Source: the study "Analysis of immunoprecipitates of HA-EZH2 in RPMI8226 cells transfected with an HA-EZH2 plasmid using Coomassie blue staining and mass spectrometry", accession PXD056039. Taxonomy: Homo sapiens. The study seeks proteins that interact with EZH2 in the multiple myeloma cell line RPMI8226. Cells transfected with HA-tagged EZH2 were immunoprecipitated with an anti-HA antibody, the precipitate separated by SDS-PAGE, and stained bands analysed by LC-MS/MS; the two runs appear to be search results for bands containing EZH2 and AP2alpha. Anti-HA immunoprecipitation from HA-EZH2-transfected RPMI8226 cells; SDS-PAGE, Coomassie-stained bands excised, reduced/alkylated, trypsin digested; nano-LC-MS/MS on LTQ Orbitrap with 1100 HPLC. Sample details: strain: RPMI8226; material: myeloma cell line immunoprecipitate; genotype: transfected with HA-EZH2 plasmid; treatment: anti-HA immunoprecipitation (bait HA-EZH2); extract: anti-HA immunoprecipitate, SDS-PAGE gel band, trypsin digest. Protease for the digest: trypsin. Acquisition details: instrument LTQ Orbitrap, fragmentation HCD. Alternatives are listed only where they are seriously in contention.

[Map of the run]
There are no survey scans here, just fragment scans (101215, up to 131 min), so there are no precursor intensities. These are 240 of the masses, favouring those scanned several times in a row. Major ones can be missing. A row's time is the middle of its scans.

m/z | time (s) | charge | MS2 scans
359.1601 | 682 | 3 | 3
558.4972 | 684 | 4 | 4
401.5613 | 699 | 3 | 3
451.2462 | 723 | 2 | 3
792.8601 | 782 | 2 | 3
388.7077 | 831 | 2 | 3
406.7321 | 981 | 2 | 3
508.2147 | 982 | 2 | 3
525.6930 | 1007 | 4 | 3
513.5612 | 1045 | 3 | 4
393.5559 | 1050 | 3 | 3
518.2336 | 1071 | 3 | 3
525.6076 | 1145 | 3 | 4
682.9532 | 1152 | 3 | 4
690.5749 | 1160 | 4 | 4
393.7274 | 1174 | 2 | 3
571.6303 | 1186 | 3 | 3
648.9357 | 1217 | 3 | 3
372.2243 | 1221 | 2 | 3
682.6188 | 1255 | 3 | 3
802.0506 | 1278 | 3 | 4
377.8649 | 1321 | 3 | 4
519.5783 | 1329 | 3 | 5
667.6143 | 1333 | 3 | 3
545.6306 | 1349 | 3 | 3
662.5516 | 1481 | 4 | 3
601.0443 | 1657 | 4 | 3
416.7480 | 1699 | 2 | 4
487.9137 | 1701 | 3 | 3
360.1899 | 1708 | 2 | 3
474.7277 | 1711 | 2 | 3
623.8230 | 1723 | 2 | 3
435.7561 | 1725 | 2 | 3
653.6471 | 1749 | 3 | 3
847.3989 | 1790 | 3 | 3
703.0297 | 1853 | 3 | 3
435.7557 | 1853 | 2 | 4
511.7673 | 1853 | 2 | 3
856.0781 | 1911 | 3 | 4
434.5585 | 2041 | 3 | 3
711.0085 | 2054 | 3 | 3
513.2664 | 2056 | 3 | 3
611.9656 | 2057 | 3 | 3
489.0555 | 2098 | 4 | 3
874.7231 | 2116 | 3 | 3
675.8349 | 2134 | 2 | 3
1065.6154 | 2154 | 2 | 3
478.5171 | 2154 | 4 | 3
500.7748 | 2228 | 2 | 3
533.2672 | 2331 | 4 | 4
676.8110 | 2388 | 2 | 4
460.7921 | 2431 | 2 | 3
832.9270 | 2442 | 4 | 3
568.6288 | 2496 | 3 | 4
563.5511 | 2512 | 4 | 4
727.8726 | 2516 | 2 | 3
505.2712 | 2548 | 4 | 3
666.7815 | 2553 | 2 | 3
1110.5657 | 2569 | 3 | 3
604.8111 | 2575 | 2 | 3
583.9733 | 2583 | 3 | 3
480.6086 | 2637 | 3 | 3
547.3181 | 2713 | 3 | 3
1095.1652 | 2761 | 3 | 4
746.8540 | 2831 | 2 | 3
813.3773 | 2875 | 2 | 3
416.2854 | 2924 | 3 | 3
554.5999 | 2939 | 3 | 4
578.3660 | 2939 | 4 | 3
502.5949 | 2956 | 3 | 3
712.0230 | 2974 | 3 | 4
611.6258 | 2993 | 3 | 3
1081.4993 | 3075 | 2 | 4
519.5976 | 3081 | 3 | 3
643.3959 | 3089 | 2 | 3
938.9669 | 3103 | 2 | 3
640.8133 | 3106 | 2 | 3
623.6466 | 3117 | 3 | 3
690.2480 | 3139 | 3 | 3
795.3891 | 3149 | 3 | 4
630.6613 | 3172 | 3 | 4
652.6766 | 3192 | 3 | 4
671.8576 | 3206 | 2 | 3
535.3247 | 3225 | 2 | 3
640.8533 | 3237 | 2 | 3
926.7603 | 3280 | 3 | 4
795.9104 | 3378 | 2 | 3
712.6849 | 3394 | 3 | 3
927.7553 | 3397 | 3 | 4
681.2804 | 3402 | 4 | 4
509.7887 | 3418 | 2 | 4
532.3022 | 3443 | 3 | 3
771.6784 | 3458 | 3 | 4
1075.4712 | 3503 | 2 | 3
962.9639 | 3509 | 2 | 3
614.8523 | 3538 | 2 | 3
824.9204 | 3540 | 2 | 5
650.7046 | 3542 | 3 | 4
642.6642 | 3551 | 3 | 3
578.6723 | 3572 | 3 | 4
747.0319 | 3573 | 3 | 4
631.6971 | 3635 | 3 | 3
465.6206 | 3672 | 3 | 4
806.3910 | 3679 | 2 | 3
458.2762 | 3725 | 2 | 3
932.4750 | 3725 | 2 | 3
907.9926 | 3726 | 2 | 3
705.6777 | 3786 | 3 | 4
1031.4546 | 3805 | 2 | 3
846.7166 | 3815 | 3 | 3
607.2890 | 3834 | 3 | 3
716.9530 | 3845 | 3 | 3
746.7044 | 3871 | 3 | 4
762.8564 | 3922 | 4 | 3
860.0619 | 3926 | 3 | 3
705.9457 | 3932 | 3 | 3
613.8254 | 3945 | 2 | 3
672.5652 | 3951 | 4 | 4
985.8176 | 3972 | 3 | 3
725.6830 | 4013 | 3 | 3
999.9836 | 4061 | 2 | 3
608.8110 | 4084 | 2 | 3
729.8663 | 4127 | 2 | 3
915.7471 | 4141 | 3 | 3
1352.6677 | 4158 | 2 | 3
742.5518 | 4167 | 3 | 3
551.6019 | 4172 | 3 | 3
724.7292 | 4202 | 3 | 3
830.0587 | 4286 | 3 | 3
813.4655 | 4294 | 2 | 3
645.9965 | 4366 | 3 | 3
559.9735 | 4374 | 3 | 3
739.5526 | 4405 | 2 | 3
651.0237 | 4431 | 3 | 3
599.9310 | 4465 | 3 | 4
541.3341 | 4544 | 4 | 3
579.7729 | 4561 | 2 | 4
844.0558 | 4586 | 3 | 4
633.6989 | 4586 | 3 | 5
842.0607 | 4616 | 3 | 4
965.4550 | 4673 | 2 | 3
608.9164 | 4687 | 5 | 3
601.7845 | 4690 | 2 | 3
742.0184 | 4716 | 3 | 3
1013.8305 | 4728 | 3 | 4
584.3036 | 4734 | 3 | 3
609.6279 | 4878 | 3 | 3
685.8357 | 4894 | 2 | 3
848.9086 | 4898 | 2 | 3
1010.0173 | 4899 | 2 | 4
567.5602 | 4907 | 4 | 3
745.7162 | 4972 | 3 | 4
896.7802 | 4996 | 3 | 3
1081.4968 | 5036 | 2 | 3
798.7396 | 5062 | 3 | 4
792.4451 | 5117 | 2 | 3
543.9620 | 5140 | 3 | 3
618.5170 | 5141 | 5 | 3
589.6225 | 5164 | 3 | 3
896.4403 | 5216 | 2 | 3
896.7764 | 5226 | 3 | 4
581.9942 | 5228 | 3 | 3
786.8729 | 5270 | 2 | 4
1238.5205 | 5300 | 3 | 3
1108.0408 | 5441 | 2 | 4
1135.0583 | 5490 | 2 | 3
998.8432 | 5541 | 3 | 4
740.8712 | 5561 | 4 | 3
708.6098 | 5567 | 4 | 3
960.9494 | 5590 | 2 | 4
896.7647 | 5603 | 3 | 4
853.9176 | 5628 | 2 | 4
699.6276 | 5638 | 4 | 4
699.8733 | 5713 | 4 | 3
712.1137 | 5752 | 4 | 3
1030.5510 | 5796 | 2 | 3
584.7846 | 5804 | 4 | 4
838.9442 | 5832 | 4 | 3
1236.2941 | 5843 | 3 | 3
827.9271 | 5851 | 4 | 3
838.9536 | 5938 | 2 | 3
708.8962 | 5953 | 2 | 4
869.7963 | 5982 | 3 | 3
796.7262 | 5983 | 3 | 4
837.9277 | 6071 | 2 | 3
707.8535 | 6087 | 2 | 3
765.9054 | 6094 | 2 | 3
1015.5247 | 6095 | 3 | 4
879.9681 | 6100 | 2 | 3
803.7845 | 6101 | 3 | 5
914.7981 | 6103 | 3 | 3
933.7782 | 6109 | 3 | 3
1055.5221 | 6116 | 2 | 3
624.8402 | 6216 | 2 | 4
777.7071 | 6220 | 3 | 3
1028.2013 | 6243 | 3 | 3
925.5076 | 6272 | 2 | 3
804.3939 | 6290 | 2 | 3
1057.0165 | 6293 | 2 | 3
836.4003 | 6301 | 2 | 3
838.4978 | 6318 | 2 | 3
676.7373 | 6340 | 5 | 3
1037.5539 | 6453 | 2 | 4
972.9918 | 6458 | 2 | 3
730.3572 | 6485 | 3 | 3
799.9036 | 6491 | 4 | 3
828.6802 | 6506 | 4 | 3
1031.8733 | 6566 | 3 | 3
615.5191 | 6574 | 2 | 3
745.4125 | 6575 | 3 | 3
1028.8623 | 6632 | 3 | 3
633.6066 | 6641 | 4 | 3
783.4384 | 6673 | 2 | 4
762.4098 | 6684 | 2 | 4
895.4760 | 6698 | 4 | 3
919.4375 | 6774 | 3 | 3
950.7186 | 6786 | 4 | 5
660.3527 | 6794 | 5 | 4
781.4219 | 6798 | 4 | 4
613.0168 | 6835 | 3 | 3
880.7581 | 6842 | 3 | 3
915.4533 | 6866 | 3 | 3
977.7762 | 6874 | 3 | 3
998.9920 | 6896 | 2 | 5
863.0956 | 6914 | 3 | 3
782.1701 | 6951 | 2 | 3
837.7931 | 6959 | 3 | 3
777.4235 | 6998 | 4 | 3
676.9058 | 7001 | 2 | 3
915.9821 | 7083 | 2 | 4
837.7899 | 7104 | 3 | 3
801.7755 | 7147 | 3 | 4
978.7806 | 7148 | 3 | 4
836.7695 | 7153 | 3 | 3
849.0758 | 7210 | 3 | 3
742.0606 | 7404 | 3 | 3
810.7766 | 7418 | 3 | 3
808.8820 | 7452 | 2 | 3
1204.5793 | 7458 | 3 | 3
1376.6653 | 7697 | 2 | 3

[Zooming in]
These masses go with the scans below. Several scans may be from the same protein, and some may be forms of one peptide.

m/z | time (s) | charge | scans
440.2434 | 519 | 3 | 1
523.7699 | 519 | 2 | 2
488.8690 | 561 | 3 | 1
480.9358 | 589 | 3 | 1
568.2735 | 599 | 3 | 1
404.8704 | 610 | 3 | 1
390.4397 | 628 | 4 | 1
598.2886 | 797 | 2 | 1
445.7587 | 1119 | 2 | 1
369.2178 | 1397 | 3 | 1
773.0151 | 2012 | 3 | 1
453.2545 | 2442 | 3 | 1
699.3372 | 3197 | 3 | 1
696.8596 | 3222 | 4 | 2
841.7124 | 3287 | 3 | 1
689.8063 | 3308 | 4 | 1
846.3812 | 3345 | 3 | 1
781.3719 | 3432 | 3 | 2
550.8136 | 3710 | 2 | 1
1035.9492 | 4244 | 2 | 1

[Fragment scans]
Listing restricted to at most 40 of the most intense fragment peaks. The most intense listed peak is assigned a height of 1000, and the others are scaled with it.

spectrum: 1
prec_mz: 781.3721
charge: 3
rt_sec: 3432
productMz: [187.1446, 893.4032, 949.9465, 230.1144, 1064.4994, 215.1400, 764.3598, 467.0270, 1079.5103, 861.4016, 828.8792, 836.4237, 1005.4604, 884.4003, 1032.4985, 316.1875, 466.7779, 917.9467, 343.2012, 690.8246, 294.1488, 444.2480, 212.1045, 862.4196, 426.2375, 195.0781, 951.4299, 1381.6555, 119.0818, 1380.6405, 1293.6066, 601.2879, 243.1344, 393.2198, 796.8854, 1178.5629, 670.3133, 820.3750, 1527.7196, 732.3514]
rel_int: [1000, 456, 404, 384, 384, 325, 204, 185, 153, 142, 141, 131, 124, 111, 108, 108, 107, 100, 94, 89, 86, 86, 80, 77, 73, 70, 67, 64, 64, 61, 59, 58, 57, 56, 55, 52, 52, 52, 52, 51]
Marked peaks: y2+ = 294.1488; y3+ = 393.2198; y7+ = 836.4237; y9+ = 1079.5103; y11+ = 1293.6066; y12+ = 1380.6405; y12++ = 690.8246; y13+ = 1527.7196; y13++ = 764.3598; y14++ = 828.8792; y15++ = 893.4032; y16++ = 949.9465; y18++ = 1064.4994; b2+ = 215.1400; b3+ = 316.1875; b4+ = 444.2480; y14-CH4SO++ = 796.8854; y14-NH3++ = 820.3750; y15-CH4SO++ = 861.4016; y15-H2O++ = 884.4003; y16-CH4SO++ = 917.9467; y17-NH3++ = 1005.4604; b4-H2O+ = 426.2375; b9-NH3+ = 1032.4985; a2+ = 187.1446; internal TQ-H2O = 212.1045; internal TQ = 230.1144; internal IE = 243.1344; internal ITQ = 343.2012; y12+ isotope = 1381.6555
First choice: TITQIEEFSDVNEGEKEVM[Oxidation]K [secure]

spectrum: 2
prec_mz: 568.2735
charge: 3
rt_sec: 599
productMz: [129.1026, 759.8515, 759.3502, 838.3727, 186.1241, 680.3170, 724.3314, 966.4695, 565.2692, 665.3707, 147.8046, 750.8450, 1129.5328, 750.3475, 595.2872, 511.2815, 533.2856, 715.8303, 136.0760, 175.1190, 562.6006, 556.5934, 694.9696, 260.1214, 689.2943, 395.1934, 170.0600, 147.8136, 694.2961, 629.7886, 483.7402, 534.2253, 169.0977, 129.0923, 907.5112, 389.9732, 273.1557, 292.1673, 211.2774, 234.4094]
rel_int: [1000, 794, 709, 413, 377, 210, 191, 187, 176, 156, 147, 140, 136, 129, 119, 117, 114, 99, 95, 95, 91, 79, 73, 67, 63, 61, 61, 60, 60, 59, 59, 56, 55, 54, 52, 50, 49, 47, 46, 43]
Marked peaks: y1+ = 175.1190; y4+ = 595.2872; y5+ = 724.3314; y6+ = 838.3727; y7+ = 966.4695; y7++ = 483.7402; y8+ = 1129.5328; y8++ = 565.2692; y9++ = 629.7886; y10++ = 680.3170; y11++ = 715.8303; y12++ = 759.3502; b2+ = 186.1241; b3+ = 273.1557; y12-H2O++ = 750.3475; y12-NH3++ = 750.8450; b2-NH3+ = 169.0977; precursor-NH3+++ = 562.6006; internal YK = 292.1673; Imm-Y = 136.0760; y12++ isotope = 759.8515
First choice: GKSATEYKNEEYQR [secure]

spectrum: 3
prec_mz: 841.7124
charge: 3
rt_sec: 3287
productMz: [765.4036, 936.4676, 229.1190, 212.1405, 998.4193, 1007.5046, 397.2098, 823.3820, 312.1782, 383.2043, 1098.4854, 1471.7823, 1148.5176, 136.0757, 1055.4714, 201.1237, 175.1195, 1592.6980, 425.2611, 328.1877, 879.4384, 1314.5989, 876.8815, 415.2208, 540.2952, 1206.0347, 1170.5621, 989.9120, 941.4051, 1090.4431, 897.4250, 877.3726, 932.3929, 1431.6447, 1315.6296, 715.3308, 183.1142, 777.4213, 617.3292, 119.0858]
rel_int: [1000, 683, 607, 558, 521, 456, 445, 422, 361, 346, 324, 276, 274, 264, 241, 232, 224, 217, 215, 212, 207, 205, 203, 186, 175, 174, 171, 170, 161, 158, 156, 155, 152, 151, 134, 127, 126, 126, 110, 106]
Marked peaks: y1+ = 175.1195; y2+ = 312.1782; y3+ = 425.2611; y4+ = 540.2952; y6+ = 765.4036; y6++ = 383.2043; y7+ = 879.4384; y8+ = 936.4676; y9+ = 1007.5046; y10+ = 1170.5621; y13++ = 715.3308; y14+ = 1592.6980; y15++ = 876.8815; y16++ = 941.4051; y17++ = 998.4193; y19++ = 1098.4854; b2+ = 229.1190; b3+ = 328.1877; b4+ = 415.2208; y16-H2O++ = 932.3929; y17-NH3++ = 989.9120; b4-H2O+ = 397.2098; a2+ = 201.1237; Imm-Y = 136.0757
First choice: IDVSINEC[Carbamidomethyl]YDGSYAGNPQDIHR [secure]

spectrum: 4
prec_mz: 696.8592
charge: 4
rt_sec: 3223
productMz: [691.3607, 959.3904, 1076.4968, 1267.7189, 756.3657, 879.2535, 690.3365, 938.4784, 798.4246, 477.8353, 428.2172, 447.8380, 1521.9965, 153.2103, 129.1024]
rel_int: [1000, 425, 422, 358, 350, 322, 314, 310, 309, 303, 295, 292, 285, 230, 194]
Marked peaks: y6+ = 756.3657; y7++ = 428.2172; y12++ = 691.3607; y14++ = 798.4246; b9+ = 1076.4968; y1-H2O+ = 129.1024
First choice: ETQM[Oxidation]KDLDVITIPSKDVVM[Oxidation]VHEPK [uncertain]

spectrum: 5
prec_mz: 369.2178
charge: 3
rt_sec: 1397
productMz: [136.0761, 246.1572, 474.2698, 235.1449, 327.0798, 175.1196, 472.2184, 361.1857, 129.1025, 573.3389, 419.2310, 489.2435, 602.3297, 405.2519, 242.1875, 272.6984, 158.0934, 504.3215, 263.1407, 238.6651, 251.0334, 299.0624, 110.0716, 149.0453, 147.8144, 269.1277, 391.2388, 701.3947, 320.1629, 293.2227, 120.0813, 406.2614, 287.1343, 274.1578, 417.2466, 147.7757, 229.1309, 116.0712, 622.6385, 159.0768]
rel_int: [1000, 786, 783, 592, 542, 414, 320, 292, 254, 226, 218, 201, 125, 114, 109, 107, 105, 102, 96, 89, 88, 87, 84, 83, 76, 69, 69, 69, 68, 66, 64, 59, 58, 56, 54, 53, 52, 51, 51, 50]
Marked peaks: y1+ = 175.1196; y2+ = 246.1572; y3+ = 361.1857; y4+ = 489.2435; y5+ = 602.3297; y6+ = 701.3947; b2+ = 242.1875; b3+ = 405.2519; b4+ = 504.3215; y1-NH3+ = 158.0934; y2-NH3+ = 229.1309; y4-NH3+ = 472.2184; internal YV-CO = 235.1449; internal YV = 263.1407; internal KYV = 391.2388; Imm-Y = 136.0761
First choice: LKYVLQDAR [secure]

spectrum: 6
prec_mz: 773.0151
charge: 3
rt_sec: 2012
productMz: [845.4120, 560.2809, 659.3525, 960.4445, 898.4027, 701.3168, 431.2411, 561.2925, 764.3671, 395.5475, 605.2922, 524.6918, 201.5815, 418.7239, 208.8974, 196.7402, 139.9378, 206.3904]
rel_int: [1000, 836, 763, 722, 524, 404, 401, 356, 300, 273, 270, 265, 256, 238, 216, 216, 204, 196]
Marked peaks: y3+ = 431.2411; y4+ = 560.2809; y5+ = 659.3525; y7+ = 845.4120; y8+ = 960.4445; b8+ = 898.4027; y12-NH3++ = 701.3168
First choice: TKASM[Oxidation]SEFLESEDGEVEQQR selected as M+1 [probable]

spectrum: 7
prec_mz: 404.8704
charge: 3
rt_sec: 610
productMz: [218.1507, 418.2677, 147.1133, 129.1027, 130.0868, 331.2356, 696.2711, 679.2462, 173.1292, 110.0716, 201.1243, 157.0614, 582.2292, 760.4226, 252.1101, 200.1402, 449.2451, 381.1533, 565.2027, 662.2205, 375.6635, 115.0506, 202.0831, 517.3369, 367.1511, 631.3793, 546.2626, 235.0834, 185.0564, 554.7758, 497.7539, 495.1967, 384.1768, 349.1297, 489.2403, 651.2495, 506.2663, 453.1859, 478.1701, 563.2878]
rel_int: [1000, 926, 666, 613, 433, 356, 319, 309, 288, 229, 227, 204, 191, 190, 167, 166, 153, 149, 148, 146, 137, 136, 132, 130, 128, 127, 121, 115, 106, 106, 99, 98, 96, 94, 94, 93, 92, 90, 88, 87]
Marked peaks: y1+ = 147.1133; y2+ = 218.1507; y3+ = 331.2356; y4+ = 418.2677; y5+ = 517.3369; y6+ = 631.3793; y7+ = 760.4226; y8++ = 449.2451; y9++ = 506.2663; y10++ = 563.2878; b2+ = 202.0831; b4+ = 453.1859; b5+ = 582.2292; b6+ = 696.2711; y1-H2O+ = 129.1027; y1-NH3+ = 130.0868; y2-H2O+ = 200.1402; y2-NH3+ = 201.1243; y9-NH3++ = 497.7539; y10-NH3++ = 554.7758; b2-NH3+ = 185.0564; b5-NH3+ = 565.2027; b6-NH3+ = 679.2462; internal NH = 252.1101; internal NHE = 381.1533; internal NNHE = 495.1967; Imm-H = 110.0716
First choice: SNNHENVSLAK [secure]

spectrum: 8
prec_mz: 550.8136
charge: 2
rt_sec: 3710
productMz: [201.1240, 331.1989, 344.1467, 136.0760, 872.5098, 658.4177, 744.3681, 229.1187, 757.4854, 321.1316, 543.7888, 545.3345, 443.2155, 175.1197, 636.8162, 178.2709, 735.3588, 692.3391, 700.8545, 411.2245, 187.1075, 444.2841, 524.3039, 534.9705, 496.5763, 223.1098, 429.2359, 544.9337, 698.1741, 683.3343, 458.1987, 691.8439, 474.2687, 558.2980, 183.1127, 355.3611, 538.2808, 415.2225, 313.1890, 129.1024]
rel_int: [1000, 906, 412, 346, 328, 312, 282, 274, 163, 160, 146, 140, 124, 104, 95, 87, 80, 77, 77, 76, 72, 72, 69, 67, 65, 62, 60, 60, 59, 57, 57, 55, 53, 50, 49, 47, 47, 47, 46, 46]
Marked peaks: y3+ = 331.1989; y4+ = 444.2841; y5+ = 545.3345; y6+ = 658.4177; y7+ = 757.4854; y8+ = 872.5098; b2+ = 229.1187; b3+ = 344.1467; b4+ = 443.2155; y1-H2O+ = 129.1024; y3-H2O+ = 313.1890; a2+ = 201.1240; a4+ = 415.2225; internal DVIT = 429.2359
First choice: DLDVITIPSK [secure]

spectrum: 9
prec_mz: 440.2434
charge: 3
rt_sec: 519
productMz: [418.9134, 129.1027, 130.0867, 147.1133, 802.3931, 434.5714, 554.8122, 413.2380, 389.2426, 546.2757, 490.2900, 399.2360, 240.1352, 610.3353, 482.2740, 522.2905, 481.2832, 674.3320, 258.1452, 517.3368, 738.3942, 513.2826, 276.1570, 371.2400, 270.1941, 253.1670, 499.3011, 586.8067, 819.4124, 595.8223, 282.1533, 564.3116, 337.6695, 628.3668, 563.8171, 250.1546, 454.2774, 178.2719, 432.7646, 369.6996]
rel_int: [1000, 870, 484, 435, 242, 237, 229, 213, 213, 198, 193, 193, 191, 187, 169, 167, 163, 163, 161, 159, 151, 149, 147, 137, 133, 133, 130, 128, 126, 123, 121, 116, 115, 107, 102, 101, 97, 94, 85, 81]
Marked peaks: y1+ = 147.1133; y2+ = 276.1570; y3+ = 389.2426; y4+ = 517.3368; b2+ = 270.1941; b3+ = 399.2360; b4+ = 546.2757; b5+ = 674.3320; b5++ = 337.6695; b6+ = 802.3931; b8++ = 522.2905; b9++ = 586.8067; y1-H2O+ = 129.1027; y1-NH3+ = 130.0867; y2-H2O+ = 258.1452; y5-NH3+ = 628.3668; b2-NH3+ = 253.1670; b4-CH4SO+ = 482.2740; b5-CH4SO+ = 610.3353; b6-CH4SO+ = 738.3942; b8-H2O++ = 513.2826; a3+ = 371.2400; precursor-CH4SO+++ = 418.9134; precursor-NH3+++ = 434.5714
First choice: LREM[Oxidation]QQKLEK [secure]

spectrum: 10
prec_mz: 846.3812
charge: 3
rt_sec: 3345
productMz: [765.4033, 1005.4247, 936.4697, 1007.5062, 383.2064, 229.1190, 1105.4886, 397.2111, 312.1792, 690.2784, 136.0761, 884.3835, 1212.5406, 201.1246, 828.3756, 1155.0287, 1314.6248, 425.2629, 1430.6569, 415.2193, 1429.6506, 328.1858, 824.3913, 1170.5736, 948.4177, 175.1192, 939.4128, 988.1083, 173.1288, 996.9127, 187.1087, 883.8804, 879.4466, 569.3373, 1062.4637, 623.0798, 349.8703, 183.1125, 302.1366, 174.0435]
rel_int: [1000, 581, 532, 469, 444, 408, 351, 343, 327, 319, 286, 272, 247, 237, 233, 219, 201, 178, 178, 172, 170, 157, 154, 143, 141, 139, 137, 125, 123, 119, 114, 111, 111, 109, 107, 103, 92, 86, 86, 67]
Relative to scan 3, the neutral mass is about 14.01 Da heavier. The peaks in common include scan 3's y2+, y3+, y6+, y6++, y7+, y8+, y9+ and y10+. Shifted by that mass, divided by the ion's charge: that scan's y15++ to 883.8804, y16++ to 948.4177, y17++ to 1005.4247, y19++ to 1105.4886.
Marked peaks: y1+ = 175.1192; y2+ = 312.1792; y3+ = 425.2629; y6+ = 765.4033; y6++ = 383.2064; y7+ = 879.4466; y8+ = 936.4697; y9+ = 1007.5062; y10+ = 1170.5736; y12+ = 1314.6248; y13+ = 1429.6506; y15++ = 883.8804; y16++ = 948.4177; y17++ = 1005.4247; y19++ = 1105.4886; y20++ = 1155.0287; y21++ = 1212.5406; b2+ = 229.1190; b3+ = 328.1858; b4+ = 415.2193; y16-H2O++ = 939.4128; y17-NH3++ = 996.9127; b4-H2O+ = 397.2111; a2+ = 201.1246; internal VS = 187.1087; internal DVS = 302.1366; Imm-Y = 136.0761; y13+ isotope = 1430.6569
First choice: IDVSINEC[Propionamide]YDGSYAGNPQDIHR [favoured]

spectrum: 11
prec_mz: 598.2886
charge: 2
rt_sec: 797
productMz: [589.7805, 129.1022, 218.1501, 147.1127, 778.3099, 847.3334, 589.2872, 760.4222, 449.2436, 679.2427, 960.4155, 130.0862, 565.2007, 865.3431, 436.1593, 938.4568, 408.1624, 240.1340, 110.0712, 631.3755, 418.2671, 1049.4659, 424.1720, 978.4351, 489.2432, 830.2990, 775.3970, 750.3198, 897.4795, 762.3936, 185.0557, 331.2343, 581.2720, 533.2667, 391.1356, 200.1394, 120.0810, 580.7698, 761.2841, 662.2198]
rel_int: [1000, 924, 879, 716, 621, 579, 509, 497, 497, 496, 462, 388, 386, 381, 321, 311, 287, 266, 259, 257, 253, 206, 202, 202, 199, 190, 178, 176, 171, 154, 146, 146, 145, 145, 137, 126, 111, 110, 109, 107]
Relative to scan 7, the neutral mass is about 17.03 Da lighter. Recurring here: that scan's y1+, y2+, y3+, y4+, y6+, y7+ and y8++. Shifted by that mass: that scan's b2+ to 185.0557, b4+ to 436.1593, b5+ to 565.2007, b6+ to 679.2427.
Marked peaks: y1+ = 147.1127; y2+ = 218.1501; y3+ = 331.2343; y4+ = 418.2671; y6+ = 631.3755; y7+ = 760.4222; y8+ = 897.4795; y8++ = 449.2436; b2+ = 185.0557; b4+ = 436.1593; b5+ = 565.2007; b6+ = 679.2427; b7+ = 778.3099; b8+ = 865.3431; b9+ = 978.4351; b10+ = 1049.4659; y1-H2O+ = 129.1022; y1-NH3+ = 130.0862; y2-H2O+ = 200.1394; b6-NH3+ = 662.2198; b7-NH3+ = 761.2841; b8-H2O+ = 847.3334; b8-H2O++ = 424.1720; b9-H2O+ = 960.4155; a4+ = 408.1624; a7+ = 750.3198; precursor-H2O++ = 589.2872; precursor-NH3++ = 589.7805; Imm-H = 110.0712
First choice: SN[Ammonia-loss]NHENVSLAK [uncertain]; else SNN[Ammonia-loss]HENVSLAK [outside chance]
Too few site-determining ions to place the modification firmly.

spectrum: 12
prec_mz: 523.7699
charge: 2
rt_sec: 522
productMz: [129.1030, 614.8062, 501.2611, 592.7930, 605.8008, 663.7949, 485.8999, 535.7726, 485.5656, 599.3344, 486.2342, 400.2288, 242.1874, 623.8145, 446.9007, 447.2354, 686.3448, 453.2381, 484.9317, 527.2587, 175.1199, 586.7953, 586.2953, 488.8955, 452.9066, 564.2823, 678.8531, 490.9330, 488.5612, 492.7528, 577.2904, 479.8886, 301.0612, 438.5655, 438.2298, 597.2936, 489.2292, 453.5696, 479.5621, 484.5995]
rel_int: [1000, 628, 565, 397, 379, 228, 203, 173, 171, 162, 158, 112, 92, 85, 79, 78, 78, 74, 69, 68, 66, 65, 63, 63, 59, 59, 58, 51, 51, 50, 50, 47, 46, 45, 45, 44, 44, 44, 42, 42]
Marked peaks: nothing assigned
First choice: unassigned

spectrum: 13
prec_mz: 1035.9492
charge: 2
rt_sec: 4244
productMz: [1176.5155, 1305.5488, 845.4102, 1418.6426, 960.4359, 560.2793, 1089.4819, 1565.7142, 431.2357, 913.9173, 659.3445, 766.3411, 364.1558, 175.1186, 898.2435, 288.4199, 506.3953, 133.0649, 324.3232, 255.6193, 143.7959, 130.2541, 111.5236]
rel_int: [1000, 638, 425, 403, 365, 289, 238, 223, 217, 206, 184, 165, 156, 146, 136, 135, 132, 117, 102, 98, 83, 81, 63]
Marked peaks: y1+ = 175.1186; y3+ = 431.2357; y4+ = 560.2793; y5+ = 659.3445; y7+ = 845.4102; y8+ = 960.4359; y9+ = 1089.4819; y10+ = 1176.5155; y11+ = 1305.5488; y12+ = 1418.6426; y13+ = 1565.7142; b7+ = 766.3411
First choice: ASMSEFLESEDGEVEQQR [secure]

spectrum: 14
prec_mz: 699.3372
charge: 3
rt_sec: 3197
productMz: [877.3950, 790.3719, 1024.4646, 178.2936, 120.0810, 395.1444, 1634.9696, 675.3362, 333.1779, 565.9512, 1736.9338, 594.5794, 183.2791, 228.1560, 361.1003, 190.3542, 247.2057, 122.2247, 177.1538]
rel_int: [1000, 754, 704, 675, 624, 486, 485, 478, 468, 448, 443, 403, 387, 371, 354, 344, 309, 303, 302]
Marked peaks: y3+ = 333.1779; y6+ = 675.3362; y7+ = 790.3719; y8+ = 877.3950; y9+ = 1024.4646; Imm-F = 120.0810
First choice: EKTITQIEEFSDVNEGEK [probable]

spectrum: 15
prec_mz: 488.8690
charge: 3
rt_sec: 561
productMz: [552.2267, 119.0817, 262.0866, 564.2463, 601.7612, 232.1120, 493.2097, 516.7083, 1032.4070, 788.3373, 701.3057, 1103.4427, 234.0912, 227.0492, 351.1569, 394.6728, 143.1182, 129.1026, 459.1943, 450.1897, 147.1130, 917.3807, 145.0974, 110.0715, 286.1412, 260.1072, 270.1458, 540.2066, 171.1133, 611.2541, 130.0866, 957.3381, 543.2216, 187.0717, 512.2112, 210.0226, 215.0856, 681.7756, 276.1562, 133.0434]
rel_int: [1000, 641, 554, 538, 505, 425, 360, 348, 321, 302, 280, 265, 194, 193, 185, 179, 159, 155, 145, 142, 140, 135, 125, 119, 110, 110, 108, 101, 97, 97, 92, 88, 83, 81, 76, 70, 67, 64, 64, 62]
Marked peaks: y1+ = 147.1130; y2+ = 276.1562; y4+ = 493.2097; y5+ = 564.2463; y6+ = 701.3057; y6++ = 351.1569; y7+ = 788.3373; y7++ = 394.6728; y8+ = 917.3807; y8++ = 459.1943; y9+ = 1032.4070; y9++ = 516.7083; y10+ = 1103.4427; y10++ = 552.2267; y11++ = 601.7612; y12++ = 681.7756; b2+ = 262.0866; y1-H2O+ = 129.1026; y1-NH3+ = 130.0866; y8-H2O++ = 450.1897; y10-H2O++ = 543.2216; a2+ = 234.0912; internal VA-CO = 143.1182; internal VA = 171.1133; internal AD = 187.0717; internal C[Carbamidomethyl]V-CO = 232.1120; internal C[Carbamidomethyl]V = 260.1072; internal VAD = 286.1412; Imm-H = 110.0715; Imm-C(cam) = 133.0434
First choice: TC[Carbamidomethyl]VADESHAGC[Carbamidomethyl]EK selected as M+1 [probable]

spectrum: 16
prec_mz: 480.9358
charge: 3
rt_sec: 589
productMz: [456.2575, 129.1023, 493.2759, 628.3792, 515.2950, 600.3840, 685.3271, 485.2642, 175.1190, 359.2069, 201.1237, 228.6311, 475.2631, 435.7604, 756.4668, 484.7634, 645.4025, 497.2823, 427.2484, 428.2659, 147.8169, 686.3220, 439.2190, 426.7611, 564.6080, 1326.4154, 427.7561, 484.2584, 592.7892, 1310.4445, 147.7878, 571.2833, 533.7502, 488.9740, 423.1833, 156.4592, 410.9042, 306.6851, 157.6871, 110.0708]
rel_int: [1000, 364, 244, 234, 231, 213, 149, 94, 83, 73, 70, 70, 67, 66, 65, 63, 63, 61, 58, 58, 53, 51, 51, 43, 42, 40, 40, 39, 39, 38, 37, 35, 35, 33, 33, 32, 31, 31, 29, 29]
Marked peaks: y1+ = 175.1190; y3+ = 359.2069; y4+ = 456.2575; y4++ = 228.6311; y5+ = 571.2833; y6+ = 685.3271; b4+ = 428.2659; b5+ = 515.2950; b6+ = 628.3792; b7+ = 756.4668; b8++ = 435.7604; b9++ = 493.2759; b5-H2O+ = 497.2823; b8-H2O++ = 426.7611; b8-NH3++ = 427.2484; b9-NH3++ = 484.7634; a6+ = 600.3840; precursor-NH3+++ = 475.2631; internal TV = 201.1237
First choice: RTVASIKNDPPSR [secure]

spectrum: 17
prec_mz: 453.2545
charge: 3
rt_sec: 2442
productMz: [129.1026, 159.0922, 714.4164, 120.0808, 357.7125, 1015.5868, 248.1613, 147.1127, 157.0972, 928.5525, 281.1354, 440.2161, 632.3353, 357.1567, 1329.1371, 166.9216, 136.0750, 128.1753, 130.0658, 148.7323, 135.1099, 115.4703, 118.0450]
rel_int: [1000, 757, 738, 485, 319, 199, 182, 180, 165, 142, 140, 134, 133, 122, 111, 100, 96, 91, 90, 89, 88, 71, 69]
Marked peaks: y1+ = 147.1127; y6+ = 714.4164; y6++ = 357.7125; y8+ = 928.5525; y9+ = 1015.5868; b2+ = 157.0972; a2+ = 129.1026; internal PVNE = 440.2161; Imm-W = 159.0922
First choice: GVWSTLPVNEKK [probable]

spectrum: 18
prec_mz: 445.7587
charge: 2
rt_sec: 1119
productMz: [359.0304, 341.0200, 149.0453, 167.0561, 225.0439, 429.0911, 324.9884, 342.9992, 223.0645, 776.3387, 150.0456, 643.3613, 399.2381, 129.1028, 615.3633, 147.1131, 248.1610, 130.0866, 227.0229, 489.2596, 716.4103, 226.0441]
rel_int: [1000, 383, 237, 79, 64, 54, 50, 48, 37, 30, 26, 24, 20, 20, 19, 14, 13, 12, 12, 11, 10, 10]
Marked peaks: y1+ = 147.1131; y2+ = 248.1610; b3+ = 399.2381; b5+ = 643.3613; y1-H2O+ = 129.1028; y1-NH3+ = 130.0866; y6-H2O+ = 716.4103; a5+ = 615.3633
First choice: RELPFTK [probable]

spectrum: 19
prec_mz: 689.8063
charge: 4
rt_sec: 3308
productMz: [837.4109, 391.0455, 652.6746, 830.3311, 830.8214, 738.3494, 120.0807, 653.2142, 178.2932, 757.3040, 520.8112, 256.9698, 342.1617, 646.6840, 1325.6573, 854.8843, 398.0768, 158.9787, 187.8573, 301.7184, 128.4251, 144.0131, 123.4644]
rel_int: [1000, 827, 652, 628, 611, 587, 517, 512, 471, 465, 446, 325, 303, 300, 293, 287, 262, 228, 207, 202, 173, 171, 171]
Marked peaks: y6+ = 738.3494; y7+ = 837.4109; b3+ = 342.1617; b14++ = 830.3311; y14-H2O++ = 854.8843; Imm-F = 120.0807
First choice: HGFIADNQM[Oxidation]NHAC[Carbamidomethyl]M[Oxidation]LFVENYGQK [uncertain]

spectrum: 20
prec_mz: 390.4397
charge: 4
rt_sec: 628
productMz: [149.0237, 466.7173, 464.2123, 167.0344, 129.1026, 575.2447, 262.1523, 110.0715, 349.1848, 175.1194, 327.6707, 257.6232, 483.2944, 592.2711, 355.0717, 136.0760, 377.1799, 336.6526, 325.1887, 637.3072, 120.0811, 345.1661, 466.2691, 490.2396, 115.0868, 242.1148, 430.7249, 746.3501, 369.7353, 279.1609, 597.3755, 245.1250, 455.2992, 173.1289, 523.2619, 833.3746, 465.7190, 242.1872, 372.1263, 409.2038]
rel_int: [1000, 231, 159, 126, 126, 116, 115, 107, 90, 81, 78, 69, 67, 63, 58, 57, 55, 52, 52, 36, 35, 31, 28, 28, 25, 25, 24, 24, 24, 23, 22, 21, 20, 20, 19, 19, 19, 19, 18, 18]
Marked peaks: y1+ = 175.1194; y2+ = 262.1523; y3+ = 377.1799; y4++ = 257.6232; y9++ = 575.2447; b5++ = 327.6707; b6++ = 409.2038; b7++ = 466.7173; b8++ = 523.2619; y2-NH3+ = 245.1250; b5-NH3+ = 637.3072; Imm-H = 110.0715; Imm-Y = 136.0760
First choice: RRPEDYDIHN[Deamidated]SR [secure]

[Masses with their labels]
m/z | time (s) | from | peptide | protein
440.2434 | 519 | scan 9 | LREM[Oxidation]QQKLEK | SUZ12
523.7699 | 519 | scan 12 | unknown | -
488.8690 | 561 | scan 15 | TC[Carbamidomethyl]VADESHAGC[Carbamidomethyl]EK selected as M+1 | ALB of Bos taurus, a contaminant
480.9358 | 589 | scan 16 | RTVASIKNDPPSR | KIF2A
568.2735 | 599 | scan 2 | GKSATEYKNEEYQR | YTHDC1
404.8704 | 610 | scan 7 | SNNHENVSLAK | YTHDC1
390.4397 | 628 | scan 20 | RRPEDYDIHN[Deamidated]SR | YTHDC1
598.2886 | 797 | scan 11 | SN[Ammonia-loss]NHENVSLAK (uncertain) | YTHDC1, if the peptide is right
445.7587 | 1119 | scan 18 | RELPFTK | YTHDC1
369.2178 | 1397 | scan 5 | LKYVLQDAR | YTHDC1
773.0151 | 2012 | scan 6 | TKASM[Oxidation]SEFLESEDGEVEQQR selected as M+1 | SUZ12
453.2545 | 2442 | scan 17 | GVWSTLPVNEKK | YTHDC1
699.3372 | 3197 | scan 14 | EKTITQIEEFSDVNEGEK | SUZ12
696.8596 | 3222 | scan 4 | ETQM[Oxidation]KDLDVITIPSKDVVM[Oxidation]VHEPK (uncertain) | KIF2A, if the peptide is right
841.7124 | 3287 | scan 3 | IDVSINEC[Carbamidomethyl]YDGSYAGNPQDIHR | SUZ12
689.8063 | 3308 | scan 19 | HGFIADNQM[Oxidation]NHAC[Carbamidomethyl]M[Oxidation]LFVENYGQK (uncertain) | SUZ12, if the peptide is right
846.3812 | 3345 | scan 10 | IDVSINEC[Propionamide]YDGSYAGNPQDIHR (uncertain) | SUZ12, if the peptide is right
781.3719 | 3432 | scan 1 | TITQIEEFSDVNEGEKEVM[Oxidation]K | SUZ12
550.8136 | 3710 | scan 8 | DLDVITIPSK | KIF2A
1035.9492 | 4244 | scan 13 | ASMSEFLESEDGEVEQQR | SUZ12

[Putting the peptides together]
- Scans 1, 3, 6, 9, 13 and 14: 6 peptides of Polycomb protein SUZ12 (SUZ12, Q15022). These scans cover residues 487-508, 536-555, 594-615 and 681-690 of its 739 residues. Scans 10 and 19 may belong here too.
- Scans 2, 5, 7, 17, 18 and 20: 6 peptides of YTH domain-containing protein 1 (YTHDC1, Q96MU7). These scans cover residues 89-102, 348-356, 362-372, 375-386, 451-457 and 535-546 of its 727 residues. Scan 11 may belong here too.
- Scans 8 and 16: 2 peptides of Kinesin-like protein KIF2A (KIF2A, O00139). These scans cover residues 96-108 and 242-251 of its 706 residues. Scan 4 may belong here too.